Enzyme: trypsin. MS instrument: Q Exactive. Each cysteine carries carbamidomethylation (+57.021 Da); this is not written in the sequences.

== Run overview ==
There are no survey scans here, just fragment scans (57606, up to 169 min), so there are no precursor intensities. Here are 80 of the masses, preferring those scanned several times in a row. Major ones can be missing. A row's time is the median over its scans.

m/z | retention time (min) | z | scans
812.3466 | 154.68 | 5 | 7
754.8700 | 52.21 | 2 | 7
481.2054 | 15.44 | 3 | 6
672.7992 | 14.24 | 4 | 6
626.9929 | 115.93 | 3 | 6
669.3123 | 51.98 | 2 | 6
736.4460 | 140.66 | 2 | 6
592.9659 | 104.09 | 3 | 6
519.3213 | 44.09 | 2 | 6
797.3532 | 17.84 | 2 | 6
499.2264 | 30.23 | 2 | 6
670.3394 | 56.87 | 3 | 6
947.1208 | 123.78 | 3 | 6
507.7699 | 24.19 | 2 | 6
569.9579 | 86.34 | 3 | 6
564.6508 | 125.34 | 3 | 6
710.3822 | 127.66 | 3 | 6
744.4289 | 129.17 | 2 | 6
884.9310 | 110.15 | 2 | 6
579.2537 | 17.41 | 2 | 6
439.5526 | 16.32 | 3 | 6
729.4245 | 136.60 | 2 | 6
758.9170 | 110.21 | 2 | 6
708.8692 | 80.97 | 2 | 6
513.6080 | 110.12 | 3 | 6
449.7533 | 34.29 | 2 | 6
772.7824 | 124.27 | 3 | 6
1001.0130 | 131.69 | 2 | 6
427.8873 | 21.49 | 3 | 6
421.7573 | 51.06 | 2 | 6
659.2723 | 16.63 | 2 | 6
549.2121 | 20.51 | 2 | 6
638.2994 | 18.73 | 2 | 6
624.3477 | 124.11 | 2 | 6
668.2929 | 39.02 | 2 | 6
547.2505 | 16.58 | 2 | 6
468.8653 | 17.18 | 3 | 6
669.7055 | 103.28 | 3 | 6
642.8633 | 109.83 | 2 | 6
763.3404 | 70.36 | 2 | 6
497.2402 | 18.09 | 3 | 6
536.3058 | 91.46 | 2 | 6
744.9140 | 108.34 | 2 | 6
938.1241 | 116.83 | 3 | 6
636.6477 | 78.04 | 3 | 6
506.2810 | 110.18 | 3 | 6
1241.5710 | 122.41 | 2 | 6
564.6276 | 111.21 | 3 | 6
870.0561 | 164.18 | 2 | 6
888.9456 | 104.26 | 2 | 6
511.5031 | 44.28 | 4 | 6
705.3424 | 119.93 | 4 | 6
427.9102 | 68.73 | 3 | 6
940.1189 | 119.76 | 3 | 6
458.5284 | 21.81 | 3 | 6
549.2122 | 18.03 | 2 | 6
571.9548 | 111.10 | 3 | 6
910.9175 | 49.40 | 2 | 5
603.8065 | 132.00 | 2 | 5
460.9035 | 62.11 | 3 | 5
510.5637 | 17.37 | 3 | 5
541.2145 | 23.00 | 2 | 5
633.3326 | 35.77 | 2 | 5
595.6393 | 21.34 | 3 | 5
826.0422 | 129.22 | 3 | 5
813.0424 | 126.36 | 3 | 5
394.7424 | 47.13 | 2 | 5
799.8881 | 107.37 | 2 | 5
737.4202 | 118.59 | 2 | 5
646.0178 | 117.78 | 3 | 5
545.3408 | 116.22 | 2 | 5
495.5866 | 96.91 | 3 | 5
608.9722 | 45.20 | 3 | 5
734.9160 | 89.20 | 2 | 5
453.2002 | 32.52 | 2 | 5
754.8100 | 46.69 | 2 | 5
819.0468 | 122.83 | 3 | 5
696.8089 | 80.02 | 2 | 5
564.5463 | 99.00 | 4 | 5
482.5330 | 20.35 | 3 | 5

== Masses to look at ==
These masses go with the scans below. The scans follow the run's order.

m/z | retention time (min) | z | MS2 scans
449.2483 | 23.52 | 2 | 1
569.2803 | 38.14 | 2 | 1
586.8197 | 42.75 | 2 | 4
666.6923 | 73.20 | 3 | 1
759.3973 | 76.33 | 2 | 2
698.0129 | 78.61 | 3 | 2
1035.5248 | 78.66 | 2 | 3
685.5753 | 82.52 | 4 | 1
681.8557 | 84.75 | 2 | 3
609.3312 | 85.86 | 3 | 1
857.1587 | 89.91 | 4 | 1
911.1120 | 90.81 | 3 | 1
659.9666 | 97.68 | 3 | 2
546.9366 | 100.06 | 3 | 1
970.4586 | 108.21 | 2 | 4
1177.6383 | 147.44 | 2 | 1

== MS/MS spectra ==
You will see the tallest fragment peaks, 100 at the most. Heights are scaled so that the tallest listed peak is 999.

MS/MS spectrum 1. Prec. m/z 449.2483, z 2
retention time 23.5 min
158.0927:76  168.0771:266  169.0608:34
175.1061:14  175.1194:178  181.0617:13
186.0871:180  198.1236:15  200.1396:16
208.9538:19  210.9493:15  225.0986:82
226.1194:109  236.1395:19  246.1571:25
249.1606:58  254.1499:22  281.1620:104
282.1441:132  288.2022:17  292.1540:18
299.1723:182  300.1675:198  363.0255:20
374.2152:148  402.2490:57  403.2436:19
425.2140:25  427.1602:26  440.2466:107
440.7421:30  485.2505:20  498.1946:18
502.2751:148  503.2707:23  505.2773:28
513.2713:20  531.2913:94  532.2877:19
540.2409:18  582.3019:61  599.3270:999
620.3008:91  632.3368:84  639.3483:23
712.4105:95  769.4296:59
Matches:
- QGLPQQAR	99%
Peaks accounted for:
158.0927  a2
168.0771  b2-H2O
169.0608  b2-NH3
175.1194  y1
186.0871  b2
198.1236  int(PQ-CO)
226.1194  int(PQ)
246.1571  y2
281.1620  b3-H2O
282.1441  b3-NH3
299.1723  b3
300.1675  y5(2+)
374.2152  y3
425.2140  int(PQQA)
440.2466  precursor-H2O(2+)
485.2505  y4-NH3
502.2751  y4
582.3019  y5-NH3
599.3270  y5
712.4105  y6
769.4296  y7

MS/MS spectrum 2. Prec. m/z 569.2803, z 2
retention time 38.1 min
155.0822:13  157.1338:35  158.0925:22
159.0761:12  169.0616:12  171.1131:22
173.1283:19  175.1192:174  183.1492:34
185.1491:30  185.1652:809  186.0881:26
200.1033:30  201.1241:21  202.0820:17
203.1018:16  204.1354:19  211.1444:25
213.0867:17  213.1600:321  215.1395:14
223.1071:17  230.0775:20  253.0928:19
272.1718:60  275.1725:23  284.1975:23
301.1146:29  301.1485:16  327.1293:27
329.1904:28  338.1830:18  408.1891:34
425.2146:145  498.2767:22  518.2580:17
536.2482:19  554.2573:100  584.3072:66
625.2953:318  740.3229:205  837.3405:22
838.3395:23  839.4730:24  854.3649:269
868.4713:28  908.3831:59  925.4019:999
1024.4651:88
Matches:
- LVANDAESYR	99%
Peaks accounted for:
158.0925  y1-NH3
171.1131  int(VA)
175.1192  y1
185.1652  a2
186.0881  int(AN)
202.0820  int(ND-CO)
213.1600  b2
230.0775  int(ND)
284.1975  b3
301.1146  int(AND)
338.1830  y2
408.1891  y3-NH3
425.2146  y3
536.2482  y4-H2O
554.2573  y4
584.3072  b6
625.2953  y5
740.3229  y6
837.3405  y7-NH3
838.3395  y7-NH3+i
854.3649  y7
908.3831  y8-NH3
925.4019  y8
1024.4651  y9

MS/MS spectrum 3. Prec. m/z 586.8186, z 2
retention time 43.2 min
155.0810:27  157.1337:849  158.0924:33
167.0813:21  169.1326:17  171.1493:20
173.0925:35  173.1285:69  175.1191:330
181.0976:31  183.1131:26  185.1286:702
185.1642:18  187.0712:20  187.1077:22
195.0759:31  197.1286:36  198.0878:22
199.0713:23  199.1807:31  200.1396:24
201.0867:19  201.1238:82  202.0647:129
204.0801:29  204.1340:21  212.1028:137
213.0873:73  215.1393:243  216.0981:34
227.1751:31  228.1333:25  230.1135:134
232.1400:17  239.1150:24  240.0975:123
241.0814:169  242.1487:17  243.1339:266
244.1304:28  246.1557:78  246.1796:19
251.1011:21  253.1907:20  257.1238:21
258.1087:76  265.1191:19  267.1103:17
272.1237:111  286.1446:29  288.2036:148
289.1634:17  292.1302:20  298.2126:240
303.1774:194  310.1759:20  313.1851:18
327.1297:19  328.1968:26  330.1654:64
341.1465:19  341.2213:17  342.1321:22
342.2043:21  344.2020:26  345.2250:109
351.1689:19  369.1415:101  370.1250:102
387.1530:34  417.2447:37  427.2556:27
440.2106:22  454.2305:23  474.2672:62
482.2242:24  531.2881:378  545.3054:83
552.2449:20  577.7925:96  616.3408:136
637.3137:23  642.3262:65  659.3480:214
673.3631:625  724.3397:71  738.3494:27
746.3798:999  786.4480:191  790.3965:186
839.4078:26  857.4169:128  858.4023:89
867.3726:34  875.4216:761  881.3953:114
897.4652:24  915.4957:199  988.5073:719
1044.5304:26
Matches:
- AILESQGEVAR	99%
Peaks accounted for:
157.1337  a2
158.0924  y1-NH3
175.1191  y1
185.1286  b2
187.0712  int(GE)
198.0878  int(SQ-H2O)
199.1807  int(IL-CO)
215.1393  int(LE-CO)
216.0981  int(SQ)
227.1751  int(IL)
243.1339  int(LE)
246.1557  y2
298.2126  b3
328.1968  y3-NH3
330.1654  int(LES)
345.2250  y3
427.2556  b4
474.2672  y4
531.2881  y5
642.3262  y6-NH3
659.3480  y6
746.3798  y7
857.4169  y8-H2O
858.4023  y8-NH3
875.4216  y8
988.5073  y9

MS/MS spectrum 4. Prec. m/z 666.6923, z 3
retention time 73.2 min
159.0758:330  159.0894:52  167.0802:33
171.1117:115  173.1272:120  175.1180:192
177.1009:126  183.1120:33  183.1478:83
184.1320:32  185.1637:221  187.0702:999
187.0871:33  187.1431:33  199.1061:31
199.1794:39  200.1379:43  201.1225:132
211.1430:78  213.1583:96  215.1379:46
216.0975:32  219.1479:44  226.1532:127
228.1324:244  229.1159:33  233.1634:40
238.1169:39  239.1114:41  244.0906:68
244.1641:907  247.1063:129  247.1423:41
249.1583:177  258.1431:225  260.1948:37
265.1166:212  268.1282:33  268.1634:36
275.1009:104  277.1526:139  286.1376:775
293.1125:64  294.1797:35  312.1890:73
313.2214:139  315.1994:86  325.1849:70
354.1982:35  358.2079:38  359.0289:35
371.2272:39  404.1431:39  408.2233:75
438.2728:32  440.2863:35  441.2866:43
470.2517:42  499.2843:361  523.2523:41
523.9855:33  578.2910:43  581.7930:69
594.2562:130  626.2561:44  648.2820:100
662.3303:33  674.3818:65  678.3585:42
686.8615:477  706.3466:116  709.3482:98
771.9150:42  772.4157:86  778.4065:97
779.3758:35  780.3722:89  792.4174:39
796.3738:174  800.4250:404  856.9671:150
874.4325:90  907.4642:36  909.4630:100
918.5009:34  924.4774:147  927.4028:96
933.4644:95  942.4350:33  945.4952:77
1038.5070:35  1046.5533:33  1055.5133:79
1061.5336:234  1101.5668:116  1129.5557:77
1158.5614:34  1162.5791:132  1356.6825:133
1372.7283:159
Matches:
- GEVLGGLPLTHEQPAPSAPK	99%
Peaks accounted for:
159.0758  a2
171.1117  int(LG)
183.1478  int(LP-CO)
185.1637  int(VL-CO)
187.0702  b2
187.1431  int(LT-CO)
201.1225  int(EV-CO)
211.1430  int(LP)
213.1583  int(VL)
215.1379  int(LT)
226.1532  y2-H2O
228.1324  int(LGG)
229.1159  int(EV)
239.1114  int(TH)
244.1641  y2
258.1431  a3
268.1282  b3-H2O
268.1634  int(GLP)
277.1526  y6-NH3(2+)
286.1376  b3
294.1797  int(PLT-H2O)
312.1890  int(PLT)
315.1994  y3
325.1849  y7-H2O(2+)
499.2843  y5
578.2910  int(PLTHE)
581.7930  y11(2+)
686.8615  y13(2+)
706.3466  int(PLTHEQ)
771.9150  y15(2+)
778.4065  y8-NH3
800.4250  y16(2+)
856.9671  y17(2+)
924.4774  y9
1061.5336  y10
1162.5791  y11

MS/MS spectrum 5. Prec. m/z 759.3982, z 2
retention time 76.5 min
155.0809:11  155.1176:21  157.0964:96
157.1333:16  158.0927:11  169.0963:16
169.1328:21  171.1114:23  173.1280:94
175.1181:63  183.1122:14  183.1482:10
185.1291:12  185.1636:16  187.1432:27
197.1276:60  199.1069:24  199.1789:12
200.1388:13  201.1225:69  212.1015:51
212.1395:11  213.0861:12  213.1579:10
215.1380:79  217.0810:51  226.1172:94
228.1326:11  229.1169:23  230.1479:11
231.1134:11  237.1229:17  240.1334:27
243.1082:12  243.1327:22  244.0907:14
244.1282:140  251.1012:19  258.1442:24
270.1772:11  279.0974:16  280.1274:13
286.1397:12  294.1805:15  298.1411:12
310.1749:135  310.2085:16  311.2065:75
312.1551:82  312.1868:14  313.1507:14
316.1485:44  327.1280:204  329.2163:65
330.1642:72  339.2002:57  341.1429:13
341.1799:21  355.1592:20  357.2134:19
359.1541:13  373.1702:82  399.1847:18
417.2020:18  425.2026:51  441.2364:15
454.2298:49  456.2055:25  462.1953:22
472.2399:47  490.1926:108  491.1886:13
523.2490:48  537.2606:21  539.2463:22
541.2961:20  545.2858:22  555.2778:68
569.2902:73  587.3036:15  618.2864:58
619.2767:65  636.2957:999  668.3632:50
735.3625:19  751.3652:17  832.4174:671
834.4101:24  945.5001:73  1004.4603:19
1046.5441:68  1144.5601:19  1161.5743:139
Matches:
- VGSIDTLPVPNDYK	99%
Peaks accounted for:
157.0964  b2
169.1328  int(PV-CO)
173.1280  int(SI-CO)
183.1122  int(SI-H2O)
187.1432  int(TL-CO)
197.1276  int(PV)
201.1225  int(SI)
212.1015  int(PN)
215.1380  int(TL)
217.0810  int(DT)
226.1172  b3-H2O
229.1169  int(ID)
240.1334  int(GSI-H2O)
244.1282  b3
251.1012  int(DY-CO)
258.1442  int(GSI)
279.0974  int(DY)
294.1805  int(PVP)
298.1411  int(SID-H2O)
310.1749  y2
310.2085  int(LPV)
312.1551  int(IDT-H2O)
316.1485  int(SID)
327.1280  int(PND)
329.2163  a4
330.1642  int(IDT)
339.2002  b4-H2O
357.2134  b4
373.1702  int(GSID)
425.2026  y3
454.2298  b5-H2O
472.2399  b5
490.1926  int(PNDY)
523.2490  int(PVPND)
539.2463  y4
555.2778  b6-H2O
618.2864  y5-H2O
636.2957  y5
668.3632  b7-H2O
735.3625  y6
832.4174  y7
945.5001  y8
1046.5441  y9
1161.5743  y10

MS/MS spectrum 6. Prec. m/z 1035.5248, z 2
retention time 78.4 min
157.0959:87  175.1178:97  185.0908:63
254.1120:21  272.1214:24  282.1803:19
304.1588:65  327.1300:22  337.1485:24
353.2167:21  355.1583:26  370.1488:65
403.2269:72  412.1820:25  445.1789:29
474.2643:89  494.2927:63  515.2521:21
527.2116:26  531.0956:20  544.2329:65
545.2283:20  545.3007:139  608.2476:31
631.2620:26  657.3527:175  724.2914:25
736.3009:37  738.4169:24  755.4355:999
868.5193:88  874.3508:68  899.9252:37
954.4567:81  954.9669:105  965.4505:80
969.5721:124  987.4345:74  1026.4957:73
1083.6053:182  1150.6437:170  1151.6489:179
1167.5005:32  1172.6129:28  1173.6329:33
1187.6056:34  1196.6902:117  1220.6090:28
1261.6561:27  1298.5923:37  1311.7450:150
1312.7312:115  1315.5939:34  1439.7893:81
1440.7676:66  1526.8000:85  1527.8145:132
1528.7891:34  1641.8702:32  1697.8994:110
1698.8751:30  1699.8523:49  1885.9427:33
Matches:
- SPSTGNSQDLNTIPIAAVER	99%
Peaks accounted for:
157.0959  a2
175.1178  y1
185.0908  b2
254.1120  b3-H2O
272.1214  b3
282.1803  int(PIA)
304.1588  y2
353.2167  int(PIAA)
355.1583  b4-H2O
403.2269  y3
412.1820  b5-H2O
474.2643  y4
527.2116  b6-NH3
544.2329  b6
545.3007  y5
631.2620  b7
738.4169  y7-NH3
755.4355  y7
868.5193  y8
874.3508  b9
969.5721  y9
987.4345  b10
1026.4957  precursor-H2O(2+)
1083.6053  y10
1196.6902  y11
1298.5923  b13-NH3
1315.5939  b13
1439.7893  y13
1526.8000  y14
1527.8145  y14+i
1697.8994  y16
1885.9427  y18

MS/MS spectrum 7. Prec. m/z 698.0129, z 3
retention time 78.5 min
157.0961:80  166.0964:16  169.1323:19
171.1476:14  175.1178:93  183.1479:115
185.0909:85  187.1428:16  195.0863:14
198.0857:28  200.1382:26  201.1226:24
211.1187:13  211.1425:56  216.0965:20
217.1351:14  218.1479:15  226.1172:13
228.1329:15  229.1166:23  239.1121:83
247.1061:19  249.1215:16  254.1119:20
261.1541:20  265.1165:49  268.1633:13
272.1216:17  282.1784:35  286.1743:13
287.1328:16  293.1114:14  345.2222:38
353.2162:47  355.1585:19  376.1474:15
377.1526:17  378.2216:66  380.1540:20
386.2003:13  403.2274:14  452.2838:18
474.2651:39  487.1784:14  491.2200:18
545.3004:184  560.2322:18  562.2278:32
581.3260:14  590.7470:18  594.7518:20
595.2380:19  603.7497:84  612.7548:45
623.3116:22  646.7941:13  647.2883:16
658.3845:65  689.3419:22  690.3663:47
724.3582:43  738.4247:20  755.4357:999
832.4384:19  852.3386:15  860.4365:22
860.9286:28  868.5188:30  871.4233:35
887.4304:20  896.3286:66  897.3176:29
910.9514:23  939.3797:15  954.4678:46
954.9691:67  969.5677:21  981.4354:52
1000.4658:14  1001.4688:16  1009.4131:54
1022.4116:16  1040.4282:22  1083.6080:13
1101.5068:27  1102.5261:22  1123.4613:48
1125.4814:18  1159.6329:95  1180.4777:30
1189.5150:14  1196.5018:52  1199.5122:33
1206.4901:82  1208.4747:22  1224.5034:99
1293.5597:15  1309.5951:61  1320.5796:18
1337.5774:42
Relative to scan 6, this peptide measures about 21.98 Da heavier. The peaks in common include scan 6's y1, y3, y4, y5, y7, y8, y9 and y10. Moved by the same mass: scan 6's b9 to 896.3286, b10 to 1009.4131, b13 to 1337.5774.
Matches:
- SPSTGNSQDLNTIPIAAVER with a sodium ion in place of a proton (+21.982 Da); the site is not settled	90%
Peaks accounted for:
157.0961  a2
175.1178  y1
183.1479  int(IP-CO)
185.0909  b2
198.0857  int(SQ-H2O)
200.1382  int(LN-CO)
201.1226  int(VE-CO)
211.1425  int(IP)
216.0965  int(SQ)
228.1329  int(LN)
229.1166  int(VE)
254.1119  b3-H2O
272.1216  b3
282.1784  int(PIA)
287.1328  y2-NH3
353.2162  int(PIAA)
355.1585  b4-H2O
378.2216  y7(2+)
386.2003  y3-NH3
403.2274  y3
452.2838  int(PIAAV)
474.2651  y4
545.3004  y5
581.3260  int(PIAAVE)
658.3845  y6
755.4357  y7
860.4365  y16(2+)
868.5188  y8
896.3286  b9
910.9514  y17(2+)
954.4678  y18(2+)
954.9691  y18(2+)+i
969.5677  y9
1009.4131  b10
1083.6080  y10
1123.4613  b11
1196.5018  a12
1206.4901  b12-H2O
1224.5034  b12
1309.5951  a13
1337.5774  b13

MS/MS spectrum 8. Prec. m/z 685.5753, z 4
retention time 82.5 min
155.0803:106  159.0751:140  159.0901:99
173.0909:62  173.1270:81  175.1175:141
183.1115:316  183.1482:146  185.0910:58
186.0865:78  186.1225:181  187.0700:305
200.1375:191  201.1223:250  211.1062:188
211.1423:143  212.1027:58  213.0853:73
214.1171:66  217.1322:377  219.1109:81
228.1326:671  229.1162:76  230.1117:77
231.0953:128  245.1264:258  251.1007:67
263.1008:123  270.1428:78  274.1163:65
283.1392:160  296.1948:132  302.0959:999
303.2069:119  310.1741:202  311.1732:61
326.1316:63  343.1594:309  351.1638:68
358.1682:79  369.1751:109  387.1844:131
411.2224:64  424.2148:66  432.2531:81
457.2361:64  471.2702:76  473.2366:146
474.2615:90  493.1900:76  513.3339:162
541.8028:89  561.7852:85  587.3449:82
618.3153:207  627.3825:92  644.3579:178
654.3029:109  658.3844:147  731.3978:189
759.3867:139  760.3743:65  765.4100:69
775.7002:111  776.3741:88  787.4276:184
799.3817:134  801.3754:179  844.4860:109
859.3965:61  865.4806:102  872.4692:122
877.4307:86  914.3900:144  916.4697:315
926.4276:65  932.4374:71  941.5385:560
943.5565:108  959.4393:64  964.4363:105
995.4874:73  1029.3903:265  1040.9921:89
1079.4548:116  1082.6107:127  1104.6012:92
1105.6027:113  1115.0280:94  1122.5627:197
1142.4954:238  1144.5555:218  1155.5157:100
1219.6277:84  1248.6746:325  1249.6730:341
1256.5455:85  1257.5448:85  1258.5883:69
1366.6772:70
Matches:
- ADDLPFYTVDHANGTPCTHNPLGVK	90%
Peaks accounted for:
159.0751  a2
187.0700  b2
302.0959  b3
513.3339  y5
561.7852  y10(2+)
627.3825  y6
775.7002  y21(3+)
859.3965  y16(2+)
865.4806  y8
1040.9921  y19(2+)
1122.5627  y10
1256.5455  b11-H2O
1257.5448  b11-H2O+i

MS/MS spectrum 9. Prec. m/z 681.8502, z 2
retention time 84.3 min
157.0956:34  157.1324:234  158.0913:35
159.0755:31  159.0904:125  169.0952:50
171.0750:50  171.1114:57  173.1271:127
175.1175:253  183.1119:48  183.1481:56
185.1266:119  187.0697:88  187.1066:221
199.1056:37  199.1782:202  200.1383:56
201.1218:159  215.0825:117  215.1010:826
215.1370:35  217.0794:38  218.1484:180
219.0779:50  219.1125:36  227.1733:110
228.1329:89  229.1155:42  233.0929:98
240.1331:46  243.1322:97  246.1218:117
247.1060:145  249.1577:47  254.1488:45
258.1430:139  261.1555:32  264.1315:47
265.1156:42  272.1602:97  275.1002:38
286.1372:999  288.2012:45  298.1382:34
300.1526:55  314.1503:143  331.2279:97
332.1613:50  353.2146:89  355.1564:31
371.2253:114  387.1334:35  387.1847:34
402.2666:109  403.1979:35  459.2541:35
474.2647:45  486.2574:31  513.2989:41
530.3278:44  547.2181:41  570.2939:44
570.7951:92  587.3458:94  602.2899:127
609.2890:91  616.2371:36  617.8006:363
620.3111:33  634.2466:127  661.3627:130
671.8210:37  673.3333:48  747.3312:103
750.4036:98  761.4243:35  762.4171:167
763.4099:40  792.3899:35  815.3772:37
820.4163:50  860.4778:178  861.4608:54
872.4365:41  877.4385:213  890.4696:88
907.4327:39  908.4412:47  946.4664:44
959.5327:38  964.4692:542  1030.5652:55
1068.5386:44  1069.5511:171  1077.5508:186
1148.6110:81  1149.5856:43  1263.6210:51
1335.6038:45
Matches:
- VDALSDTMQAIAK	99%
Peaks accounted for:
157.1324  int(AL-CO)
159.0755  int(DA-CO)
185.1266  int(AL)
187.0697  int(DA)
187.1066  a2
200.1383  y2-H2O
201.1218  y2-NH3
215.0825  int(TM-H2O)
215.1010  b2
217.0794  int(DT)
218.1484  y2
233.0929  int(TM)
254.1488  int(ALS-H2O)
258.1430  a3
272.1602  int(ALS)
286.1372  b3
300.1526  int(DAL)
331.2279  y3
387.1847  int(DALS)
402.2666  y4
486.2574  b5
513.2989  y5-NH3
530.3278  y5
661.3627  y6
673.3333  precursor-NH3(2+)
762.4171  y7
877.4385  y8
946.4664  y9-H2O
964.4692  y9
1077.5508  y10
1148.6110  y11
1263.6210  y12

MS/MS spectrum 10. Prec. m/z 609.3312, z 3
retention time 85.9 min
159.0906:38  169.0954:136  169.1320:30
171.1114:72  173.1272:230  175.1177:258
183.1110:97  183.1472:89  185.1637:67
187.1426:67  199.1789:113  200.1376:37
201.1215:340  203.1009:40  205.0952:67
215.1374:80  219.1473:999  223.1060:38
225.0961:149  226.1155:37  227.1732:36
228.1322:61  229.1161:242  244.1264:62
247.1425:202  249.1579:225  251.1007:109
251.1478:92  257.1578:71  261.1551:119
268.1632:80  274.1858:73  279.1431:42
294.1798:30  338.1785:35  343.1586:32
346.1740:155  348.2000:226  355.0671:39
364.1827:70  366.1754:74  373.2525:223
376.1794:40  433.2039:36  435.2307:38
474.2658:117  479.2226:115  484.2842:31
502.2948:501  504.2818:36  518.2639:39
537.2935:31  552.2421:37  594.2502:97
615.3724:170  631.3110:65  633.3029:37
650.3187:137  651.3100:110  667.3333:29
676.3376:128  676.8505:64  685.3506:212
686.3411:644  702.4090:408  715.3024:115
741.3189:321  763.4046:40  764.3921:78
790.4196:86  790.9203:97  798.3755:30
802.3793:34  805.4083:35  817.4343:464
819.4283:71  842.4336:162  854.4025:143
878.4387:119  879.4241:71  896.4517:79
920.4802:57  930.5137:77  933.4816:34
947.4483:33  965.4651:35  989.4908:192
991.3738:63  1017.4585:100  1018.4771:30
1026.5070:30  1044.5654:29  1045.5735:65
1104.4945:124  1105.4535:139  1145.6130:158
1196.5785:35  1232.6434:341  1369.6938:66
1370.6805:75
Matches:
- VFPLHSTNIDSIEVVR	99%
Peaks accounted for:
175.1177  y1
219.1473  a2
247.1425  b2
257.1578  y2-NH3
274.1858  y2
338.1785  int(LHS)
343.1586  int(NID)
348.2000  int(PLH)
373.2525  y3
435.2307  int(PLHS)
484.2842  y4-H2O
502.2948  y4
615.3724  y5
650.3187  int(PLHSTN)
676.3376  y12-H2O(2+)
685.3506  y12(2+)
702.4090  y6
790.4196  y14(2+)
790.9203  y14(2+)+i
817.4343  y7
878.4387  b8-H2O
879.4241  b8-NH3
896.4517  b8
930.5137  y8
1044.5654  y9
1145.6130  y10
1232.6434  y11
1369.6938  y12

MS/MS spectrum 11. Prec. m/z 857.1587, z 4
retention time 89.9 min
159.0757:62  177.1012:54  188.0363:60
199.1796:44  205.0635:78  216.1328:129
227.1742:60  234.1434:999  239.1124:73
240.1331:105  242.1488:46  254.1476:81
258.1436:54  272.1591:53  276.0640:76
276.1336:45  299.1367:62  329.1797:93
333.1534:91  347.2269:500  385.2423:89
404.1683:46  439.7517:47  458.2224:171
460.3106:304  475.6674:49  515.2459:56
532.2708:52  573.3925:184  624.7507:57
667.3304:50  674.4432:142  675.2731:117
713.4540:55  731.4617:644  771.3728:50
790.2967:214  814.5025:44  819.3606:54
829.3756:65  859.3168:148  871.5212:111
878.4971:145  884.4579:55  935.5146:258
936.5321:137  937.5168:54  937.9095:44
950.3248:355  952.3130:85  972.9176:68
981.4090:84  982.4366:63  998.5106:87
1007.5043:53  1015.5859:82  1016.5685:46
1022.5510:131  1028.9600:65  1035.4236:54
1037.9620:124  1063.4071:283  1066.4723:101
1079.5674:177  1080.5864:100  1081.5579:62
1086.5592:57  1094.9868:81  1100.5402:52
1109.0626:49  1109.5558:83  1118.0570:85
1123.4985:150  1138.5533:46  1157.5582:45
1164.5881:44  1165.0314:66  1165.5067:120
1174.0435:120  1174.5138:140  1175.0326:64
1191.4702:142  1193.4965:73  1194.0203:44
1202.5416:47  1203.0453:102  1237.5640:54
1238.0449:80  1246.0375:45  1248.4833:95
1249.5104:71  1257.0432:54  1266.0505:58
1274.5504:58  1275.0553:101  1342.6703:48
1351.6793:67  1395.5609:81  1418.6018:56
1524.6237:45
Matches:
- KEAEGCDCLQGFQLTHSLGGGTGSGM(ox)GTLLISK	99%
Peaks accounted for:
159.0757  int(GT)
199.1796  int(LL-CO)
205.0635  int(GM(ox))
216.1328  y2-H2O
227.1742  int(LL)
234.1434  y2
239.1124  int(TH)
240.1331  b2-H2O
242.1488  int(LQ)
254.1476  int(GTL-H2O)
258.1436  b2
272.1591  int(GTL)
276.0640  int(CD)
276.1336  int(FQ)
329.1797  b3
333.1534  int(QGF)
347.2269  y3
385.2423  int(GTLL)
439.7517  y8(2+)
458.2224  b4
460.3106  y4
475.6674  b8(2+)
515.2459  b5
573.3925  y5
624.7507  b11(2+)
667.3304  y15-H2O(2+)
674.4432  y6
675.2731  b6
713.4540  y7-H2O
731.4617  y7
790.2967  b7
814.5025  y8-CH4SO
871.5212  y9-CH4SO
878.4971  y8
935.5146  y9
937.9095  b16(2+)
950.3248  b8
972.9176  b17-NH3(2+)
981.4090  b17(2+)
1007.5043  y21-NH3(2+)
1022.5510  y10
1028.9600  b18-H2O(2+)
1035.4236  a9
1037.9620  b18(2+)
1063.4071  b9
1066.4723  b19(2+)
1079.5674  y11
1094.9868  b20(2+)
1109.0626  y23-H2O(2+)
1109.5558  y23-NH3(2+)
1118.0570  y23(2+)
1123.4985  b21(2+)
1165.5067  b22-NH3(2+)
1191.4702  b10
1194.0203  b23-NH3(2+)
1202.5416  b23(2+)
1203.0453  b23(2+)+i
1246.0375  b24(2+)
1248.4833  b11
1266.0505  b25-NH3(2+)
1274.5504  b25(2+)
1275.0553  b25(2+)+i
1351.6793  y15
1395.5609  b12
1418.6018  b28-NH3(2+)

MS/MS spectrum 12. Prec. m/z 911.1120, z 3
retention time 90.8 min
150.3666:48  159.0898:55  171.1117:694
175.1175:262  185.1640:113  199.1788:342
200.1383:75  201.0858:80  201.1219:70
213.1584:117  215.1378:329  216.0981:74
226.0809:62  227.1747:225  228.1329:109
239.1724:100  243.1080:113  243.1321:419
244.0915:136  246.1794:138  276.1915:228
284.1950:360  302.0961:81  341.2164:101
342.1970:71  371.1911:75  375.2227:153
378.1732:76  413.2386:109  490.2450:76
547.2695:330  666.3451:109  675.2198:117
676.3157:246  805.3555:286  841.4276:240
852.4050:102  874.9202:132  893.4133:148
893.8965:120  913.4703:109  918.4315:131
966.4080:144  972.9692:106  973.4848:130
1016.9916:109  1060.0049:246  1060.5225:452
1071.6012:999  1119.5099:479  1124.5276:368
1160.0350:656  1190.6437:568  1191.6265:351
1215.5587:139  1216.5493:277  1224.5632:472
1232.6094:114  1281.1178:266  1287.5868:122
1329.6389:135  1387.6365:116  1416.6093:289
Matches:
- AVIEAESSAERDQLLSNLEEGDEVK	99%
Peaks accounted for:
171.1117  b2
185.1640  int(VI-CO)
199.1788  int(LL-CO)
200.1383  int(NL-CO)
201.0858  int(EA)
201.1219  int(LS)
213.1584  int(VI)
215.1378  int(IE-CO)
216.0981  int(DQ-CO)
227.1747  int(LL)
228.1329  int(NL)
243.1321  int(IE)
244.0915  int(DQ)
246.1794  y2
284.1950  b3
302.0961  int(EGD)
375.2227  y3
413.2386  b4
490.2450  y4
547.2695  y5
676.3157  y6
805.3555  y7
841.4276  b16-H2O(2+)
918.4315  y8
972.9692  y17(2+)
1060.0049  y19(2+)
1119.5099  y10
1124.5276  y20(2+)
1160.0350  y21(2+)
1215.5587  y11-NH3
1224.5632  y22(2+)
1232.6094  y11
1281.1178  y23(2+)

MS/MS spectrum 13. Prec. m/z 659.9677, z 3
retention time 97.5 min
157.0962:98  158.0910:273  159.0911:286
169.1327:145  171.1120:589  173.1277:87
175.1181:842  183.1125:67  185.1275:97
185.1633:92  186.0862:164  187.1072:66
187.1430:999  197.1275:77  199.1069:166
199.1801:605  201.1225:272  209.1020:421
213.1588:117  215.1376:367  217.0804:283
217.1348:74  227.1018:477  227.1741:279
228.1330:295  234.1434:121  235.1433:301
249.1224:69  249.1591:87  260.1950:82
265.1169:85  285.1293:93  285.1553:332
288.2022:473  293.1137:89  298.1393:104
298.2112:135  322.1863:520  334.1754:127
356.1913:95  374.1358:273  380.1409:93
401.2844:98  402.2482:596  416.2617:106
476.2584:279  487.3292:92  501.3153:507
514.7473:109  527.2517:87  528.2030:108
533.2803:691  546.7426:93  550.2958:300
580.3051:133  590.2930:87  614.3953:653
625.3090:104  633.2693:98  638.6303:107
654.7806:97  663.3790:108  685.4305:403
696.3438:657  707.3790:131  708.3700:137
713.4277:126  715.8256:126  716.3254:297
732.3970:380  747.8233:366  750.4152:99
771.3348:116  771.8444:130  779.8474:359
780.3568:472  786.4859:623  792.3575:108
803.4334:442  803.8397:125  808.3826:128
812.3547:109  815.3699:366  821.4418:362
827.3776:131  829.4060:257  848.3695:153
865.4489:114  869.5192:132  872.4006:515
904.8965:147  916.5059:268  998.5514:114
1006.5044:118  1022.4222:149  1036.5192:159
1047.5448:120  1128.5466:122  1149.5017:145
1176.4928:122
Matches:
- GLNAQWTDGGLM(ox)YGGPFR and a sodium ion in place of a proton (+21.982 Da), position not fixed by the fragments	80%
- GLNAQW(ox)TDGGLMYGGPFR plus a sodium ion in place of a proton (+21.982 Da), site not determined	5%
Localization is not certain.
Fragments explained for the leading candidate:
158.0910  y1-NH3
159.0911  imm(W)
171.1120  b2
175.1181  y1
228.1330  int(GGL)
285.1553  b3
322.1863  y2
356.1913  b4
476.2584  y4
533.2803  y5
638.6303  precursor-CH4SO(3+)
654.7806  y12(2+)
696.3438  y6
715.8256  y13-CH4SO(2+)
747.8233  y13(2+)
1006.5044  y10-CH4SO
1022.4222  b10

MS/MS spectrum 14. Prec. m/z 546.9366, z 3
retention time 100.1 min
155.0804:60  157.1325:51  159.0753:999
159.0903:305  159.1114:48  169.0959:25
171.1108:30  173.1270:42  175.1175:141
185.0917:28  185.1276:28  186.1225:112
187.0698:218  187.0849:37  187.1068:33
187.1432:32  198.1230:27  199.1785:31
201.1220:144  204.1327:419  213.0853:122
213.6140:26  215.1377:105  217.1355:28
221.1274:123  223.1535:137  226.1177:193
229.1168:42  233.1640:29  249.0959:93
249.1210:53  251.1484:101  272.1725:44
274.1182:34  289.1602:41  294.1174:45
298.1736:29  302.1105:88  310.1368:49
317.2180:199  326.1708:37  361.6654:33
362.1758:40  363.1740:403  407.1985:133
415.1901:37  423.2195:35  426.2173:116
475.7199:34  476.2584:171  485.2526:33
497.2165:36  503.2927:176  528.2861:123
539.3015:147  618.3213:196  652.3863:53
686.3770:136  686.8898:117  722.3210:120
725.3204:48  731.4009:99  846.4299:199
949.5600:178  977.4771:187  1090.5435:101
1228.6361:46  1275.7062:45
Matches:
- DAPQHIMDIDWLGK	99%
Peaks accounted for:
159.0753  a2
159.0903  imm(W)
159.1114  y3(2+)
169.0959  int(AP)
171.1108  int(LG)
186.1225  y2-H2O
187.0698  b2
187.1068  y2-NH3
198.1230  int(PQ-CO)
201.1220  int(DI-CO)
204.1327  y2
223.1535  int(HI-CO)
226.1177  int(PQ)
229.1168  int(DI)
251.1484  int(HI)
274.1182  int(DW-CO)
302.1105  int(DW)
317.2180  y3
363.1740  int(PQH)
476.2584  int(PQHI)
497.2165  int(HIMD)
503.2927  y4
618.3213  y5
722.3210  int(PQHIMD)
731.4009  y6
846.4299  y7
977.4771  y8
1090.5435  y9

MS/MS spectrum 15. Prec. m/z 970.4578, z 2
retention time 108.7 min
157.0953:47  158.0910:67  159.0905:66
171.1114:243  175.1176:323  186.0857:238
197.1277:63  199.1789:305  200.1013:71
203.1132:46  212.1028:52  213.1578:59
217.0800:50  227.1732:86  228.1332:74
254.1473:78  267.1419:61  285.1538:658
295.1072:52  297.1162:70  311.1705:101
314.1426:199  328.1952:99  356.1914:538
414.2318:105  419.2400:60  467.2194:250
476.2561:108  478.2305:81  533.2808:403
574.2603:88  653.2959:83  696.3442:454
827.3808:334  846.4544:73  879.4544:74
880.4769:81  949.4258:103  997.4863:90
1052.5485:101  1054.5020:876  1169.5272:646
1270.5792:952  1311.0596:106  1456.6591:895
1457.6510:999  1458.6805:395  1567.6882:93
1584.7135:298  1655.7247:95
Matches:
- GLNAQWTDGGLMYGGPFR	99%
Peaks accounted for:
158.0910  y1-NH3
159.0905  imm(W)
171.1114  b2
175.1176  y1
186.0857  int(NA)
200.1013  int(AQ)
212.1028  int(GGP)
217.0800  int(TD)
228.1332  int(LN)
267.1419  b3-H2O
285.1538  b3
295.1072  int(MY)
314.1426  int(NAQ)
328.1952  a4
356.1914  b4
419.2400  y3
467.2194  b5-NH3
476.2561  y4
533.2808  y5
653.2959  b6-NH3
696.3442  y6
827.3808  y7
997.4863  y9
1054.5020  y10
1169.5272  y11
1270.5792  y12
1456.6591  y13
1457.6510  y13+i
1567.6882  y14-NH3
1584.7135  y14

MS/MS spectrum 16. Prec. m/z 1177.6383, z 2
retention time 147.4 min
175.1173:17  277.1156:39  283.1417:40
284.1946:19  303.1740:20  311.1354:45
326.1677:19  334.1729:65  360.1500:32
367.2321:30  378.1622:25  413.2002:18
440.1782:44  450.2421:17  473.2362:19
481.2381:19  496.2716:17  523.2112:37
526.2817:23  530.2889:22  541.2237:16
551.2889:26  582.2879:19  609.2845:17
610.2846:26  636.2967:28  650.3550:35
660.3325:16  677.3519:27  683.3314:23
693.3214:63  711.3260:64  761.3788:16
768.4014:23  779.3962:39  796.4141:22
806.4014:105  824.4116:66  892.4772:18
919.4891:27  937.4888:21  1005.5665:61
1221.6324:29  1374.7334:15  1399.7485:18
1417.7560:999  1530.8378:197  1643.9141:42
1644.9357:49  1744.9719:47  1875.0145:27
Matches:
- GIYFETLIPVTDLIEVTFAGR	99%
Peaks accounted for:
175.1173  y1
277.1156  int(FE)
283.1417  int(YF-CO)
303.1740  y3
311.1354  int(YF)
334.1729  b3
360.1500  int(FET-H2O)
378.1622  int(FET)
413.2002  int(PVTD)
440.1782  int(YFE)
450.2421  y4
481.2381  b4
526.2817  int(PVTDL)
541.2237  int(YFET)
551.2889  y5
582.2879  a5
610.2846  b5
650.3550  y6
683.3314  a6
693.3214  b6-H2O
711.3260  b6
761.3788  y7-H2O
779.3962  y7
796.4141  a7
806.4014  b7-H2O
824.4116  b7
892.4772  y8
919.4891  b8-H2O
937.4888  b8
1005.5665  y9
1221.6324  y11
1399.7485  y13-H2O
1417.7560  y13
1530.8378  y14
1643.9141  y15
1744.9719  y16

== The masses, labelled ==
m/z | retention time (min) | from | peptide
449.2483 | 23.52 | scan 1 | QGLPQQAR
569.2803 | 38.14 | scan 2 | LVANDAESYR
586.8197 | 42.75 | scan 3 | AILESQGEVAR
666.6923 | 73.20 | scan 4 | GEVLGGLPLTHEQPAPSAPK
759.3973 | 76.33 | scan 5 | VGSIDTLPVPNDYK
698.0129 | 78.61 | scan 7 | SPSTGNSQDLNTIPIAAVER and a sodium ion in place of a proton (+21.982 Da), position not fixed by the fragments
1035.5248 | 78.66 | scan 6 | SPSTGNSQDLNTIPIAAVER
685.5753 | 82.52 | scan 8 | ADDLPFYTVDHANGTPCTHNPLGVK
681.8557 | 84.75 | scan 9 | VDALSDTMQAIAK
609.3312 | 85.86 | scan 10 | VFPLHSTNIDSIEVVR
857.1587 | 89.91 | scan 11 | KEAEGCDCLQGFQLTHSLGGGTGSGM(ox)GTLLISK
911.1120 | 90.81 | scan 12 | AVIEAESSAERDQLLSNLEEGDEVK
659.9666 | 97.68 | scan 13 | GLNAQWTDGGLM(ox)YGGPFR and a sodium ion in place of a proton (+21.982 Da), position not fixed by the fragments (site uncertain)
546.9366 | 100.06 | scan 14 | DAPQHIMDIDWLGK
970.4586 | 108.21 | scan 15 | GLNAQWTDGGLMYGGPFR
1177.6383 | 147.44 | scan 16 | GIYFETLIPVTDLIEVTFAGR